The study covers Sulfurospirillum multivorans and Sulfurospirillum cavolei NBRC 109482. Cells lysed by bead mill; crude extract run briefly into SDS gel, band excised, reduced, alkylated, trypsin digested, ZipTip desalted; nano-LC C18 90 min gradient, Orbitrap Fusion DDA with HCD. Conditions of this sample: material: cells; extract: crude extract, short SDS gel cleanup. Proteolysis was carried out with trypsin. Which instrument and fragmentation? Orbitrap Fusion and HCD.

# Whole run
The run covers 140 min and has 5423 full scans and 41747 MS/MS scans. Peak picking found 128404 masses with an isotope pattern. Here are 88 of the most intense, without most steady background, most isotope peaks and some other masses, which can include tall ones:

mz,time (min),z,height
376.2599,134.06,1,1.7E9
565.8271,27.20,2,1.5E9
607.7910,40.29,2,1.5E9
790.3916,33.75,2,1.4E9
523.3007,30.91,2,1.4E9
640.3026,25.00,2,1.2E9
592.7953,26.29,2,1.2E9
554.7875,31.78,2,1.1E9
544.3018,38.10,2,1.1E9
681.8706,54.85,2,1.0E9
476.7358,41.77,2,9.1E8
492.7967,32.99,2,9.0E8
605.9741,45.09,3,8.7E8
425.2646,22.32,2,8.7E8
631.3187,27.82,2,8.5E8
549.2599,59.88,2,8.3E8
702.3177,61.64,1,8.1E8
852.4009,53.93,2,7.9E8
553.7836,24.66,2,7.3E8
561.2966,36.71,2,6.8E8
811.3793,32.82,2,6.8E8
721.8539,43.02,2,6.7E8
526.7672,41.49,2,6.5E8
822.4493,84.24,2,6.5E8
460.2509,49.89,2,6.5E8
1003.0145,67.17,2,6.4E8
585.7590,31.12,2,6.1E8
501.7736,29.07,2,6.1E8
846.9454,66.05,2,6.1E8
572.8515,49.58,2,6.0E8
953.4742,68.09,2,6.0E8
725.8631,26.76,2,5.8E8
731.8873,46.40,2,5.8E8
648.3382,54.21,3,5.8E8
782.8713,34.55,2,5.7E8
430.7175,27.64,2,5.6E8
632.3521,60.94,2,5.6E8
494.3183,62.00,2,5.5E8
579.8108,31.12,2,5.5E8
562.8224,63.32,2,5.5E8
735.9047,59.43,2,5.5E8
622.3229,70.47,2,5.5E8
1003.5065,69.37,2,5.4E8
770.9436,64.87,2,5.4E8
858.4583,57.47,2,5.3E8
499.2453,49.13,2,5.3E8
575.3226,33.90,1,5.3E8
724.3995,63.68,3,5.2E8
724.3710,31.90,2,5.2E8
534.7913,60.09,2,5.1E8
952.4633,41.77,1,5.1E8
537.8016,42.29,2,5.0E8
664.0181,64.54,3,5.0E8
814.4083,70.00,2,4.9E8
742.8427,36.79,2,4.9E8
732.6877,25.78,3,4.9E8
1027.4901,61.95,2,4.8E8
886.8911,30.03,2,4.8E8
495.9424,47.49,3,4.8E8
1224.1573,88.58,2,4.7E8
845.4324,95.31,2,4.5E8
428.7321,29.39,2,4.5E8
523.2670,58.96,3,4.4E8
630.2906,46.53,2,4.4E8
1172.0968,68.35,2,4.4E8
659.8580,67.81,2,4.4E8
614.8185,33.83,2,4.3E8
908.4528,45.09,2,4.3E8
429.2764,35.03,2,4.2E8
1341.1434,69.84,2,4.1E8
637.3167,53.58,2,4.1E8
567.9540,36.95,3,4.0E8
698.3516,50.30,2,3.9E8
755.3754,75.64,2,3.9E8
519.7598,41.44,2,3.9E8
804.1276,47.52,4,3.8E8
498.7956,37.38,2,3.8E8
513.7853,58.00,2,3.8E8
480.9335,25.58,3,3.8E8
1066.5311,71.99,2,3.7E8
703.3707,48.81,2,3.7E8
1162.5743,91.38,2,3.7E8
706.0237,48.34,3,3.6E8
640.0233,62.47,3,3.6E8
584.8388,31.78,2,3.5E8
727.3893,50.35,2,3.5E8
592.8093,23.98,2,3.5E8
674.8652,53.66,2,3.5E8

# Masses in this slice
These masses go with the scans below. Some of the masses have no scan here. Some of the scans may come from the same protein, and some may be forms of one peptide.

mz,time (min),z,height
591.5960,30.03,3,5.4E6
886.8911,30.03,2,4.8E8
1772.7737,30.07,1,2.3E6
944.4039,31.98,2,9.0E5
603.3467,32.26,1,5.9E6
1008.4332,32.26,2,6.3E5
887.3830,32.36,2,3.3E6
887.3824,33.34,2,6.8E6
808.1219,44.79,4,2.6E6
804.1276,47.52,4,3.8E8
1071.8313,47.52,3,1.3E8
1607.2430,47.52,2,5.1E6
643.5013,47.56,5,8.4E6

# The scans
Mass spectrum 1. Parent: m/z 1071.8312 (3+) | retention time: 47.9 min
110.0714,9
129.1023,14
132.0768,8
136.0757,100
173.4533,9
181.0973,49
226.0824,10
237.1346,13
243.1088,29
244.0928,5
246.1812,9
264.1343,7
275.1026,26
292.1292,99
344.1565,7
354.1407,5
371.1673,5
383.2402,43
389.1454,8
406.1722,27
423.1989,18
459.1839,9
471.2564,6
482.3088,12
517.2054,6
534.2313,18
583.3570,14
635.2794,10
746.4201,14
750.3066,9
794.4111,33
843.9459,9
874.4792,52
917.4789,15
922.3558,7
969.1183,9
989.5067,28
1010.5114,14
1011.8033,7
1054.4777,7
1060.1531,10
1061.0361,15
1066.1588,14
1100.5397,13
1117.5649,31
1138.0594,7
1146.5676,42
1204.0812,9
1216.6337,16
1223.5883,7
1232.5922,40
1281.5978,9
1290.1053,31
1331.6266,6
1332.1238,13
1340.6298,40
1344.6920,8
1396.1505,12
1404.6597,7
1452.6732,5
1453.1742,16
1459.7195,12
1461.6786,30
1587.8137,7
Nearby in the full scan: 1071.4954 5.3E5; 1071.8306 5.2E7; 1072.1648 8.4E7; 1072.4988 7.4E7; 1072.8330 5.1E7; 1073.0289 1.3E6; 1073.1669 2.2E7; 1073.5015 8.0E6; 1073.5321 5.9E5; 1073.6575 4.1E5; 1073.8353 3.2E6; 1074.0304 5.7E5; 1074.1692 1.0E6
Proposed peptides: {"YQNQTDGDGNTGEFVKDQVQDGAYTVHVK": 0.99}
Protein: Porin (SMUL_3013, A0AA86DZD5)
Fragment ions: immonium H at 110.0714, y1-H2O+ at 129.1023, immonium Y at 136.0757, int(VH) at 237.1346, int(QN) at 243.1088, int(DQ) at 244.0928, y2+ at 246.1812, a2+ at 264.1343, b2-NH3+ at 275.1026, b2+ at 292.1292, int(NQT) at 344.1565, int(QNQ) at 371.1673, y3+ at 383.2402, b3-NH3+ at 389.1454, b3+ at 406.1722, int(NQTD) at 459.1839, int(VKDQ) at 471.2564, y4+ at 482.3088, b4-NH3+ at 517.2054, b4+ at 534.2313, y5+ at 583.3570, b5+ at 635.2794, y6+ at 746.4201, b6+ at 750.3066, y14++ at 794.4111, y15++ at 843.9459, y8+ at 874.4792, y16++ at 917.4789, b8+ at 922.3558, y9+ at 989.5067, y18++ at 1010.5114, y19++ at 1061.0361, precursor-NH3+++ at 1066.1588, y10-NH3+ at 1100.5397, y10+ at 1117.5649, y21-NH3++ at 1138.0594, y21++ at 1146.5676, y22++ at 1204.0812, y11+ at 1216.6337, y23-H2O++ at 1223.5883, y23++ at 1232.5922, y24-NH3++ at 1281.5978, y24++ at 1290.1053, y25-H2O++ at 1331.6266, y25-NH3++ at 1332.1238, y25++ at 1340.6298, y12+ at 1344.6920, y26-NH3++ at 1396.1505, y26++ at 1404.6597, y27-H2O++ at 1452.6732, y27-NH3++ at 1453.1742, y13+ at 1459.7195, y27++ at 1461.6786, y14+ at 1587.8137

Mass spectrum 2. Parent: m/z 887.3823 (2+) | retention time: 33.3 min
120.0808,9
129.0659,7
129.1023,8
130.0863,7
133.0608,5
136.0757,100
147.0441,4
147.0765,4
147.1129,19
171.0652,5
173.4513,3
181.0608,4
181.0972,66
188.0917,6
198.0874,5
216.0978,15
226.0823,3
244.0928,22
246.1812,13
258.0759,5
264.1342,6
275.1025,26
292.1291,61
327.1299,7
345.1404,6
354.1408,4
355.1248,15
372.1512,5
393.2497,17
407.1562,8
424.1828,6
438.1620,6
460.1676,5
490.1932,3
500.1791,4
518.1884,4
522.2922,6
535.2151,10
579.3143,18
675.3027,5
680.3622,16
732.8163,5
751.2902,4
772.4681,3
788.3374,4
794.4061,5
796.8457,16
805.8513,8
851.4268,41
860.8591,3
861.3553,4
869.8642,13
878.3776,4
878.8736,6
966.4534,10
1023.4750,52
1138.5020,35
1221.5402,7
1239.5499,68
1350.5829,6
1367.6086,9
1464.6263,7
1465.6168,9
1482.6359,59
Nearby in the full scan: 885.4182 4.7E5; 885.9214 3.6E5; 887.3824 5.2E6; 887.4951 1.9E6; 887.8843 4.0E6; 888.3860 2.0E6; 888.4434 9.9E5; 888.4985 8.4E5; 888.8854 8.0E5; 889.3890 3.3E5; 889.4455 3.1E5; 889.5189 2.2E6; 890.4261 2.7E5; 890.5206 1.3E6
Proposed peptides: {"YQN(+0.98)QTDGDGNTGEFVK": 0.99}
Protein: Porin (SMUL_3013, A0AA86DZD5)
Fragment ions: immonium F at 120.0808, y1-H2O+ at 129.1023, y1-NH3+ at 130.0863, immonium Y at 136.0757, y1+ at 147.1129, int(NT-H2O) at 198.0874, int(NT) at 216.0978, int(QN(+0.98)) at 244.0928, y2+ at 246.1812, a2+ at 264.1342, b2-NH3+ at 275.1025, b2+ at 292.1291, int(N(+0.98)QT-H2O) at 327.1299, int(N(+0.98)QT) at 345.1404, int(QN(+0.98)Q) at 372.1512, y3+ at 393.2497, b3+ at 407.1562, int(N(+0.98)QTD) at 460.1676, b4-NH3+ at 518.1884, y4+ at 522.2922, b4+ at 535.2151, y5+ at 579.3143, y13-H2O++ at 675.3027, y6+ at 680.3622, y14-H2O++ at 732.8163, b6+ at 751.2902, y7+ at 794.4061, y15-H2O++ at 796.8457, y15++ at 805.8513, y8+ at 851.4268, precursor-H2O++ at 878.3776, precursor-NH3++ at 878.8736, y9+ at 966.4534, y10+ at 1023.4750, y11+ at 1138.5020, y12-H2O+ at 1221.5402, y12+ at 1239.5499, y13-NH3+ at 1350.5829, y13+ at 1367.6086, y14-H2O+ at 1464.6263, y14-NH3+ at 1465.6168, y14+ at 1482.6359

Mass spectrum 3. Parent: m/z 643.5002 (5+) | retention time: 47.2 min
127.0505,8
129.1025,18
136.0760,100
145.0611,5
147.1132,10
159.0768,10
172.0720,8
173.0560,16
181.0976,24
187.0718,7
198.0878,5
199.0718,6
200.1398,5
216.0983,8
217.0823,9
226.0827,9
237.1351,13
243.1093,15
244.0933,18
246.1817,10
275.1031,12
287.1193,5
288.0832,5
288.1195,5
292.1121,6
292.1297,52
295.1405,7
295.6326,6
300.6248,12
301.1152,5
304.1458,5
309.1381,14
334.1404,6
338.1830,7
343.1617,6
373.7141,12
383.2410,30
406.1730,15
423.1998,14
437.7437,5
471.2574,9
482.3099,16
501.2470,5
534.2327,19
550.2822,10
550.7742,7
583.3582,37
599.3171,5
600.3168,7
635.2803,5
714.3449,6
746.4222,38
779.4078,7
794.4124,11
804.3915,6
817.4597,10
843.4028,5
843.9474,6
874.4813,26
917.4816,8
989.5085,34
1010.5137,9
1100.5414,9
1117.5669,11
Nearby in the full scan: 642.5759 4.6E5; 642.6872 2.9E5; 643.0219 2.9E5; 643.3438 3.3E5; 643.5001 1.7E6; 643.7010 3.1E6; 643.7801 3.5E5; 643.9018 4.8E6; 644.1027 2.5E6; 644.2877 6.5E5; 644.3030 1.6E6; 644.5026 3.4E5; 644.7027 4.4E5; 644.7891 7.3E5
The same neutral mass as scan 1, in a different charge state. Shared peaks include scan 1's y6+, y8+, y9+, y10+, y14++, y15++, y16++ and y18++.
Proposed peptides: {"YQNQTDGDGNTGEFVKDQVQDGAYTVHVK": 0.99}
Protein: Porin (SMUL_3013, A0AA86DZD5)
Fragment ions: y1-H2O+ at 129.1025, immonium Y at 136.0760, int(DG-CO) at 145.0611, y1+ at 147.1132, int(TG) at 159.0768, int(GN) at 172.0720, int(DG) at 173.0560, int(GE) at 187.0718, int(NT-H2O) at 198.0878, int(TD-H2O) at 199.0718, int(NT) at 216.0983, int(TD) at 217.0823, int(VH) at 237.1351, int(QN) at 243.1093, int(DQ) at 244.0933, y2+ at 246.1817, b2-NH3+ at 275.1031, int(DGD) at 288.0832, int(TGE) at 288.1195, b2+ at 292.1297, int(QDG) at 301.1152, int(GEF) at 334.1404, int(TVH) at 338.1830, int(DQV) at 343.1617, y6++ at 373.7141, y3+ at 383.2410, b3+ at 406.1730, y8++ at 437.7437, int(VKDQ) at 471.2574, y4+ at 482.3099, int(YTVH) at 501.2470, b4+ at 534.2327, y10-H2O++ at 550.2822, y10-NH3++ at 550.7742, y5+ at 583.3582, b5+ at 635.2803, y6+ at 746.4222, y14++ at 794.4124, y7+ at 817.4597, y15++ at 843.9474, y8+ at 874.4813, y16++ at 917.4816, y9+ at 989.5085, y18++ at 1010.5137, y10-NH3+ at 1100.5414, y10+ at 1117.5669

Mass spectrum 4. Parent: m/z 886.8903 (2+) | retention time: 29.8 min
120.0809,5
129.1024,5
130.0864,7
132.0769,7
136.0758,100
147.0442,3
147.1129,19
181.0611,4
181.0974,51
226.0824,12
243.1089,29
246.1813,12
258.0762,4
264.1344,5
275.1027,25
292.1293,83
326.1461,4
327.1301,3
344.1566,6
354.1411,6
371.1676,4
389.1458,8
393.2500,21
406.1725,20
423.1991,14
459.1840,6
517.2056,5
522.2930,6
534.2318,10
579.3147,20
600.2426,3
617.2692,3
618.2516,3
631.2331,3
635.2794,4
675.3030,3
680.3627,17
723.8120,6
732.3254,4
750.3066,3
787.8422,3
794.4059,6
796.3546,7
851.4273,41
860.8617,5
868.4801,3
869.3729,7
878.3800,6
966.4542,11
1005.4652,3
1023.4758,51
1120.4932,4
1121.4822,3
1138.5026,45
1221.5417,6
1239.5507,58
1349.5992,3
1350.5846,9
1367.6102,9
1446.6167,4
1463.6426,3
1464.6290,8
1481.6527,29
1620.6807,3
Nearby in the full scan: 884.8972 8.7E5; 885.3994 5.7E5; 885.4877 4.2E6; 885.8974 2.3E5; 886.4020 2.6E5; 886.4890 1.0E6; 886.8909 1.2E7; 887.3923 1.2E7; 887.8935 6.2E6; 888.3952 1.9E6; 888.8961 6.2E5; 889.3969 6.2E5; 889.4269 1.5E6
Compared with scan 2, this peptide measures about 0.98 Da lighter. Shared peaks include that scan's y6+, y7+, y8+, y9+, y10+, y11+, y12+ and y13+. Moved by the same mass: scan 2's b3+ to 406.1725, b4+ to 534.2318, b6+ to 750.3066, y14+ to 1481.6527.
Proposed peptides: {"YQNQTDGDGNTGEFVK": 0.99}
Protein: Porin (SMUL_3013, A0AA86DZD5)
Fragment ions: immonium F at 120.0809, y1-H2O+ at 129.1024, y1-NH3+ at 130.0864, immonium Y at 136.0758, y1+ at 147.1129, int(QN) at 243.1089, y2+ at 246.1813, a2+ at 264.1344, b2-NH3+ at 275.1027, b2+ at 292.1293, int(NQT-H2O) at 326.1461, int(NQT) at 344.1566, int(QNQ) at 371.1676, b3-NH3+ at 389.1458, y3+ at 393.2500, b3+ at 406.1725, int(NQTD) at 459.1840, b4-NH3+ at 517.2056, y4+ at 522.2930, b4+ at 534.2318, y5+ at 579.3147, b5-H2O+ at 617.2692, b5-NH3+ at 618.2516, b5+ at 635.2794, y13-H2O++ at 675.3030, y6+ at 680.3627, y14-H2O++ at 732.3254, b6+ at 750.3066, y7+ at 794.4059, y15-H2O++ at 796.3546, y8+ at 851.4273, precursor-NH3++ at 878.3800, y9+ at 966.4542, y10-H2O+ at 1005.4652, y10+ at 1023.4758, y11-H2O+ at 1120.4932, y11-NH3+ at 1121.4822, y11+ at 1138.5026, y12-H2O+ at 1221.5417, y12+ at 1239.5507, y13-H2O+ at 1349.5992, y13-NH3+ at 1350.5846, y13+ at 1367.6102, y14-H2O+ at 1463.6426, y14-NH3+ at 1464.6290, y14+ at 1481.6527

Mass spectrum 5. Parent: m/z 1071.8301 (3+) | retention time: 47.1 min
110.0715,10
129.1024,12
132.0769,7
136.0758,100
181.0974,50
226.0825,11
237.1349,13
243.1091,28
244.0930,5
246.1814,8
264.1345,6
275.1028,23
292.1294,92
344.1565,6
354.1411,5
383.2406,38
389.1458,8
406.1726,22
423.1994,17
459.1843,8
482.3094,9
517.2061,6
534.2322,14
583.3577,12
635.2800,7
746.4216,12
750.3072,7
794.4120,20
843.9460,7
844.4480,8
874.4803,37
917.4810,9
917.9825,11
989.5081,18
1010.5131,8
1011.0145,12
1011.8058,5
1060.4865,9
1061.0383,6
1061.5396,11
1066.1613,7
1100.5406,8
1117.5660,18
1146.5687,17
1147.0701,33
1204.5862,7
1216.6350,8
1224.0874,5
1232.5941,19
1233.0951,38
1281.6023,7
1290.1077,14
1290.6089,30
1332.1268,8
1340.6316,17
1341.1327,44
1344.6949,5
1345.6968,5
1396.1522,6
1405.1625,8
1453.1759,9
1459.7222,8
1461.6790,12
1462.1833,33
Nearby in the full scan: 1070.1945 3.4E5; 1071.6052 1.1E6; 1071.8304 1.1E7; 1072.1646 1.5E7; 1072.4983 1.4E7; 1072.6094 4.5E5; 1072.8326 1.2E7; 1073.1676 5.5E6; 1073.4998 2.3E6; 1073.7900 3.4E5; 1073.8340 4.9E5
Same precursor as scan 1. Shared peaks include that scan's y16++, y18++, y19++, y21++, y23++, y24++, y25++ and y27++.
Proposed peptides: {"YQNQTDGDGNTGEFVKDQVQDGAYTVHVK": 0.99}
Protein: Porin (SMUL_3013, A0AA86DZD5)
Fragment ions: immonium H at 110.0715, y1-H2O+ at 129.1024, immonium Y at 136.0758, int(VH) at 237.1349, int(QN) at 243.1091, int(DQ) at 244.0930, y2+ at 246.1814, a2+ at 264.1345, b2-NH3+ at 275.1028, b2+ at 292.1294, int(NQT) at 344.1565, y3+ at 383.2406, b3-NH3+ at 389.1458, b3+ at 406.1726, int(NQTD) at 459.1843, y4+ at 482.3094, b4-NH3+ at 517.2061, b4+ at 534.2322, y5+ at 583.3577, b5+ at 635.2800, y6+ at 746.4216, b6+ at 750.3072, y14++ at 794.4120, y15++ at 843.9460, y15++ iso1 at 844.4480, y8+ at 874.4803, y16++ at 917.4810, y16++ iso1 at 917.9825, y9+ at 989.5081, y18++ at 1010.5131, y18++ iso1 at 1011.0145, y19++ at 1061.0383, y19++ iso1 at 1061.5396, precursor-NH3+++ at 1066.1613, y10-NH3+ at 1100.5406, y10+ at 1117.5660, y21++ at 1146.5687, y21++ iso1 at 1147.0701, y11+ at 1216.6350, y23-NH3++ at 1224.0874, y23++ at 1232.5941, y23++ iso1 at 1233.0951, y24-NH3++ at 1281.6023, y24++ at 1290.1077, y24++ iso1 at 1290.6089, y25-NH3++ at 1332.1268, y25++ at 1340.6316, y25++ iso1 at 1341.1327, y12+ at 1344.6949, y12+ iso1 at 1345.6968, y26-NH3++ at 1396.1522, y27-NH3++ at 1453.1759, y13+ at 1459.7222, y27++ at 1461.6790, y27++ iso1 at 1462.1833

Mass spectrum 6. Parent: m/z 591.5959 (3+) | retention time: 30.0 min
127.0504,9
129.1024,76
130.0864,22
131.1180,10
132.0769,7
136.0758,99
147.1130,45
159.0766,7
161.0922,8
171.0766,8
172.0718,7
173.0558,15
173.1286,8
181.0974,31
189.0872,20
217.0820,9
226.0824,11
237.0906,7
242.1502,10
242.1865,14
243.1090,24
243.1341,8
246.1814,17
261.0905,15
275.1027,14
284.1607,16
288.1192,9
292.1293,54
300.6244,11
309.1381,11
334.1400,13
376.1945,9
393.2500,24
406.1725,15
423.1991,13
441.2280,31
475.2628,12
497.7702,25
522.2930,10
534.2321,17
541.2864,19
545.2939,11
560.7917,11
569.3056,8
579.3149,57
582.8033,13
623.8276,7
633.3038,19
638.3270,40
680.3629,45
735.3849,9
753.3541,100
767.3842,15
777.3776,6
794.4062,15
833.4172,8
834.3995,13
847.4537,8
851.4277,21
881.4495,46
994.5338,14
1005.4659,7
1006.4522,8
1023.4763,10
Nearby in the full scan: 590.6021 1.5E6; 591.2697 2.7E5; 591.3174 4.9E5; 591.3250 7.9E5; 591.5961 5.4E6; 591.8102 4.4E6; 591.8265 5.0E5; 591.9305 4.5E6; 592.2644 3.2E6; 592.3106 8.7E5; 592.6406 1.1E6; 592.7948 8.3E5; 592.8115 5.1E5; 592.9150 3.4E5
Same neutral mass as scan 4, in a different charge state and at about the same time. Shared peaks include scan 4's y2+, y3+, y4+, y5+, y6+, y7+, y8+ and y10+.
Proposed peptides: {"YQNQTDGDGNTGEFVK": 0.99}
Protein: Porin (SMUL_3013, A0AA86DZD5)
Fragment ions: y1-H2O+ at 129.1024, y1-NH3+ at 130.0864, immonium Y at 136.0758, y1+ at 147.1130, y2+ at 246.1814, b2-NH3+ at 275.1027, int(TGE) at 288.1192, b2+ at 292.1293, int(GEF) at 334.1400, y3+ at 393.2500, b3+ at 406.1725, y4+ at 522.2930, b4+ at 534.2321, y5+ at 579.3149, y6+ at 680.3629, y7-NH3+ at 777.3776, y7+ at 794.4062, y8-H2O+ at 833.4172, y8-NH3+ at 834.3995, y8+ at 851.4277, y10-H2O+ at 1005.4659, y10-NH3+ at 1006.4522, y10+ at 1023.4763

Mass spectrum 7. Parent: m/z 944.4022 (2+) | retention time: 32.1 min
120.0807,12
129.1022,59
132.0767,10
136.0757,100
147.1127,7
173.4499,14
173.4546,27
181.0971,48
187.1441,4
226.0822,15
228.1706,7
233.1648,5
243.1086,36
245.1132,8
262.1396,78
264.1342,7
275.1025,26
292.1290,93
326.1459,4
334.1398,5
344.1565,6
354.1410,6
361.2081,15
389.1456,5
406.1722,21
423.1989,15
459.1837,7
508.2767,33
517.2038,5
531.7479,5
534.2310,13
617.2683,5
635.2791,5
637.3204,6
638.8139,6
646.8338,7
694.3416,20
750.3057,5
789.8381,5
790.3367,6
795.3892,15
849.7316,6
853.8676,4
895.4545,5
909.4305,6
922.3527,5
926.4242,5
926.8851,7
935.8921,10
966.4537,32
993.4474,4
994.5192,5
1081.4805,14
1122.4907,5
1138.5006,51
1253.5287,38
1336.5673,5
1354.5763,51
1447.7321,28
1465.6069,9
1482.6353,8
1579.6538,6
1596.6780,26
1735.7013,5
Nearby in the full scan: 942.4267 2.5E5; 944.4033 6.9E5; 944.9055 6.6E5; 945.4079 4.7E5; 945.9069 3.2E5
Relative to scan 4, this peptide measures about 115.02 Da heavier. Recurring here: that scan's b2+, b3+, b4+, b5+ and b6+. Shifted by that mass: that scan's y1+ to 262.1396 (y2+ here), y2+ to 361.2081 (y3+ here), y3+ to 508.2767 (y4+ here), y4+ to 637.3204 (y5+ here), y5+ to 694.3416 (y6+ here).
Proposed peptides: {"YQNQTDGDGNTGEFVKD": 0.99}
Protein: Porin (SMUL_3013, A0AA86DZD5)
Fragment ions: immonium F at 120.0807, immonium Y at 136.0757, int(VK) at 228.1706, int(QN) at 243.1086, y2-NH3+ at 245.1132, y2+ at 262.1396, a2+ at 264.1342, b2-NH3+ at 275.1025, b2+ at 292.1290, int(NQT-H2O) at 326.1459, int(GEF) at 334.1398, int(NQT) at 344.1565, y3+ at 361.2081, b3-NH3+ at 389.1456, b3+ at 406.1722, int(NQTD) at 459.1837, y4+ at 508.2767, b4-NH3+ at 517.2038, b4+ at 534.2310, b5-H2O+ at 617.2683, b5+ at 635.2791, y5+ at 637.3204, y6+ at 694.3416, b6+ at 750.3057, y15-H2O++ at 789.8381, y15-NH3++ at 790.3367, y7+ at 795.3892, y16-H2O++ at 853.8676, y8+ at 909.4305, b8+ at 922.3527, precursor-NH3++ at 935.8921, y9+ at 966.4537, y10+ at 1081.4805, y11+ at 1138.5006, y12+ at 1253.5287, y13-H2O+ at 1336.5673, y13+ at 1354.5763, y14-NH3+ at 1465.6069, y14+ at 1482.6353, y15-NH3+ at 1579.6538, y15+ at 1596.6780

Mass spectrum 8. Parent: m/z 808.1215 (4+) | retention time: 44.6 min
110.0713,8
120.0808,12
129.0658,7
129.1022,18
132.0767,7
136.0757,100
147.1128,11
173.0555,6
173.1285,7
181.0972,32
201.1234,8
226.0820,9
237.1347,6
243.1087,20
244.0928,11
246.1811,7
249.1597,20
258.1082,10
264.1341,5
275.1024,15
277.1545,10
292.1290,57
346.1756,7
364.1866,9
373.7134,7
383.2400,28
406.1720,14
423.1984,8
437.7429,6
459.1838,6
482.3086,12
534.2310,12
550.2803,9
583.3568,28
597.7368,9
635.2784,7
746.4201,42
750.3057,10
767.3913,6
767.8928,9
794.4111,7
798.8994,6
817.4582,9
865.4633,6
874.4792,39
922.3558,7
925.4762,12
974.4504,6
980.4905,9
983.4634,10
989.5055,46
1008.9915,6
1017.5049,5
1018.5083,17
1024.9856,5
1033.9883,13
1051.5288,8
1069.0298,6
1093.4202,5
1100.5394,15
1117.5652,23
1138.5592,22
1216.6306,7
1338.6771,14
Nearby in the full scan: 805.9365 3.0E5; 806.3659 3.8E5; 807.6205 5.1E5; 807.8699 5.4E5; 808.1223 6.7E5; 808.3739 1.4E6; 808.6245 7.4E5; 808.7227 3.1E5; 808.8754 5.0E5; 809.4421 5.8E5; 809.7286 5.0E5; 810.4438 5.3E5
Proposed peptides: no reliable match

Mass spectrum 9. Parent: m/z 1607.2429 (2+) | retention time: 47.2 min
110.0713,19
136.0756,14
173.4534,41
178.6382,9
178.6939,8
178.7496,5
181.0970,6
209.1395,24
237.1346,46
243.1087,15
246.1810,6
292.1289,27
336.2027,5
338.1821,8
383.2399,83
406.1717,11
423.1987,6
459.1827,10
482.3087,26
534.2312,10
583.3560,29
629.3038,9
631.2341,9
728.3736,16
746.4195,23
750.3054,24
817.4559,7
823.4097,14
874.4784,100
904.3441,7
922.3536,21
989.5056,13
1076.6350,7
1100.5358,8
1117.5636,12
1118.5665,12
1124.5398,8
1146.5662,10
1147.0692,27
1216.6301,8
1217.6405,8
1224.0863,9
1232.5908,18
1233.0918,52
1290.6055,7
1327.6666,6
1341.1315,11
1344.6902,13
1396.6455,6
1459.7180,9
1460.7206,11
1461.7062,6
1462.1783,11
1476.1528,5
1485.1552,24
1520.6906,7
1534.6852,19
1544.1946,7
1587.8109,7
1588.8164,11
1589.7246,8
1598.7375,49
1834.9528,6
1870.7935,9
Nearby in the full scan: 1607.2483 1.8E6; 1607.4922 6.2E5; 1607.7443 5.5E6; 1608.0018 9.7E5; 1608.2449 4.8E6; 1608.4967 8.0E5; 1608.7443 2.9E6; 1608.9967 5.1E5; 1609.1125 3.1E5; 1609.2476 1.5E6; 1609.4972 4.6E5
The same neutral mass as scan 1, at another charge. The peaks in common include scan 1's y9+, y10+, y11+, y12+, y13+, y14+, y21++ and y23++.
Proposed peptides: {"YQNQTDGDGNTGEFVKDQVQDGAYTVHVK": 0.99}
Protein: Porin (SMUL_3013, A0AA86DZD5)
Fragment ions: immonium H at 110.0713, immonium Y at 136.0756, int(VH-CO) at 209.1395, int(VH) at 237.1346, int(QN) at 243.1087, y2+ at 246.1810, b2+ at 292.1289, int(VHV) at 336.2027, int(TVH) at 338.1821, y3+ at 383.2399, b3+ at 406.1717, int(NQTD) at 459.1827, y4+ at 482.3087, b4+ at 534.2312, y5+ at 583.3560, y6+ at 746.4195, b6+ at 750.3054, y7+ at 817.4559, y8+ at 874.4784, b8-H2O+ at 904.3441, b8+ at 922.3536, y9+ at 989.5056, y10-NH3+ at 1100.5358, y10+ at 1117.5636, y10+ iso1 at 1118.5665, y21++ at 1146.5662, y21++ iso1 at 1147.0692, y11+ at 1216.6301, y11+ iso1 at 1217.6405, y23-NH3++ at 1224.0863, y23++ at 1232.5908, y23++ iso1 at 1233.0918, y12-NH3+ at 1327.6666, y12+ at 1344.6902, y13+ at 1459.7180, y13+ iso1 at 1460.7206, y14+ at 1587.8109, y14+ iso1 at 1588.8164, precursor-NH3++ at 1598.7375

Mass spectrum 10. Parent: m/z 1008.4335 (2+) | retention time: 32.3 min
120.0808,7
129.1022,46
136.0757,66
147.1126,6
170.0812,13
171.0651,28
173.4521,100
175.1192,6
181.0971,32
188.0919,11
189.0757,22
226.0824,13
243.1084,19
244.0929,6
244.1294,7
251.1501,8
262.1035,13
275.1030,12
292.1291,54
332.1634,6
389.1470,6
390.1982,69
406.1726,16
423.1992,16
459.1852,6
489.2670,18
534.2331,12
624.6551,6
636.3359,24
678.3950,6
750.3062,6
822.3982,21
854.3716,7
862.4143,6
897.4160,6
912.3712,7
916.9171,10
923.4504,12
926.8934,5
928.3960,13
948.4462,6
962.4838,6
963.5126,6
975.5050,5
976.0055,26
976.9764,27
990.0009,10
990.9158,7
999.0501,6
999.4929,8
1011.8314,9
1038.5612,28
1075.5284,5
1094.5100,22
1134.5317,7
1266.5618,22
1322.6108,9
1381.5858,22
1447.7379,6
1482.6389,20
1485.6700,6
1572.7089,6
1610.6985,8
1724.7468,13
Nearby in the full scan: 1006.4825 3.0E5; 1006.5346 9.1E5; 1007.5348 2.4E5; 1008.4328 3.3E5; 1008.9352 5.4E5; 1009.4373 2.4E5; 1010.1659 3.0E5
Against scan 7, the neutral mass is about 128.06 Da heavier. Recurring here: scan 7's b2+, b3+, b4+ and b6+. Shifted by that mass: that scan's y2+ to 390.1982 (y3+ here), y3+ to 489.2670 (y4+ here), y4+ to 636.3359 (y5+ here), y6+ to 822.3982 (y7+ here), y7+ to 923.4504 (y8+ here).
Proposed peptides: {"YQNQTDGDGNTGEFVKDQ": 0.99}
Protein: Porin (SMUL_3013, A0AA86DZD5)
Fragment ions: immonium F at 120.0808, immonium Y at 136.0757, int(QN) at 243.1084, y2-H2O+ at 244.0929, int(KD) at 244.1294, y2+ at 262.1035, b2-NH3+ at 275.1030, b2+ at 292.1291, b3-NH3+ at 389.1470, y3+ at 390.1982, b3+ at 406.1726, int(NQTD) at 459.1852, y4+ at 489.2670, b4+ at 534.2331, y5+ at 636.3359, b6+ at 750.3062, y7+ at 822.3982, y8+ at 923.4504, y17++ at 926.8934, y10+ at 1094.5100, y12+ at 1266.5618, y13+ at 1381.5858, y14+ at 1482.6389, y15+ at 1610.6985, y16+ at 1724.7468

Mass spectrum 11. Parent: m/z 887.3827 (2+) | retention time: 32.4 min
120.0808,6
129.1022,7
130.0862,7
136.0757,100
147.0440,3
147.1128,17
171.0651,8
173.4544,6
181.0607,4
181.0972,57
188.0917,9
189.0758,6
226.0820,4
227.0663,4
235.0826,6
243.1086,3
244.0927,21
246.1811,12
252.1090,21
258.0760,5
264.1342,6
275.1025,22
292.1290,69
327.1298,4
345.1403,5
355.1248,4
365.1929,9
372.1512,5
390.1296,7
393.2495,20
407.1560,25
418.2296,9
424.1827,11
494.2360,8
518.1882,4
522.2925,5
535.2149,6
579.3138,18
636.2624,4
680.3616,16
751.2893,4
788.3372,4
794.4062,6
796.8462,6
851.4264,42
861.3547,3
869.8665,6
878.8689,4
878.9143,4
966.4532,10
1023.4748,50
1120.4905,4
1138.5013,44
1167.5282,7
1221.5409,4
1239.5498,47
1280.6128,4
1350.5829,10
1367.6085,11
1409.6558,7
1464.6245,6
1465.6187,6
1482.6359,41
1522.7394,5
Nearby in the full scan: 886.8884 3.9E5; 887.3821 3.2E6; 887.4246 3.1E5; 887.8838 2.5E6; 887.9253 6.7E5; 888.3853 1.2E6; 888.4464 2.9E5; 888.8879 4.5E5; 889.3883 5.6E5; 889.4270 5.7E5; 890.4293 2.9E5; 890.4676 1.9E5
Same precursor as scan 2. Recurring here: scan 2's y7+, y8+, y9+, y10+, y11+, y12+, y13+ and y14+.
Proposed peptides: {"YQN(+0.98)QTDGDGNTGEFVK": 0.99}
Protein: Porin (SMUL_3013, A0AA86DZD5)
Fragment ions: immonium F at 120.0808, y1-H2O+ at 129.1022, y1-NH3+ at 130.0862, immonium Y at 136.0757, y1+ at 147.1128, int(QN(+0.98)) at 244.0927, y2+ at 246.1811, a2+ at 264.1342, b2-NH3+ at 275.1025, b2+ at 292.1290, int(N(+0.98)QT-H2O) at 327.1298, int(N(+0.98)QT) at 345.1403, int(QN(+0.98)Q) at 372.1512, b3-NH3+ at 390.1296, y3+ at 393.2495, b3+ at 407.1560, b4-NH3+ at 518.1882, y4+ at 522.2925, b4+ at 535.2149, y5+ at 579.3138, b5+ at 636.2624, y6+ at 680.3616, b6+ at 751.2893, y7+ at 794.4062, y15-H2O++ at 796.8462, y8+ at 851.4264, precursor-NH3++ at 878.8689, y9+ at 966.4532, y10+ at 1023.4748, y11-H2O+ at 1120.4905, y11+ at 1138.5013, y12-H2O+ at 1221.5409, y12+ at 1239.5498, y13-NH3+ at 1350.5829, y13+ at 1367.6085, y14-H2O+ at 1464.6245, y14-NH3+ at 1465.6187, y14+ at 1482.6359

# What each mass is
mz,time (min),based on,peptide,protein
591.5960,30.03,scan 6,YQNQTDGDGNTGEFVK,Porin (A0AA86DZD5)
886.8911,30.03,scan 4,YQNQTDGDGNTGEFVK,Porin (A0AA86DZD5)
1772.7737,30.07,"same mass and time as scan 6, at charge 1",YQNQTDGDGNTGEFVK,Porin (A0AA86DZD5)
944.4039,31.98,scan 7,YQNQTDGDGNTGEFVKD,Porin (A0AA86DZD5)
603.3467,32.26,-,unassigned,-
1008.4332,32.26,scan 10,YQNQTDGDGNTGEFVKDQ,Porin (A0AA86DZD5)
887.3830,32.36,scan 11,YQN(+0.98)QTDGDGNTGEFVK,Porin (A0AA86DZD5)
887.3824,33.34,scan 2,YQN(+0.98)QTDGDGNTGEFVK,Porin (A0AA86DZD5)
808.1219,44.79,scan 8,unassigned,-
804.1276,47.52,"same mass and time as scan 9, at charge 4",YQNQTDGDGNTGEFVKDQVQDGAYTVHVK,Porin (A0AA86DZD5)
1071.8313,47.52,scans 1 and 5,YQNQTDGDGNTGEFVKDQVQDGAYTVHVK,Porin (A0AA86DZD5)
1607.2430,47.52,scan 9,YQNQTDGDGNTGEFVKDQVQDGAYTVHVK,Porin (A0AA86DZD5)
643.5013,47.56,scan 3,YQNQTDGDGNTGEFVKDQVQDGAYTVHVK,Porin (A0AA86DZD5)

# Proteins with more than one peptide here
- Scans 1, 2, 3, 4, 5, 6, 7, 9, 10 and 11: 4 peptides of Porin (SMUL_3013, A0AA86DZD5). These scans cover residues 174-202 of its 416 residues.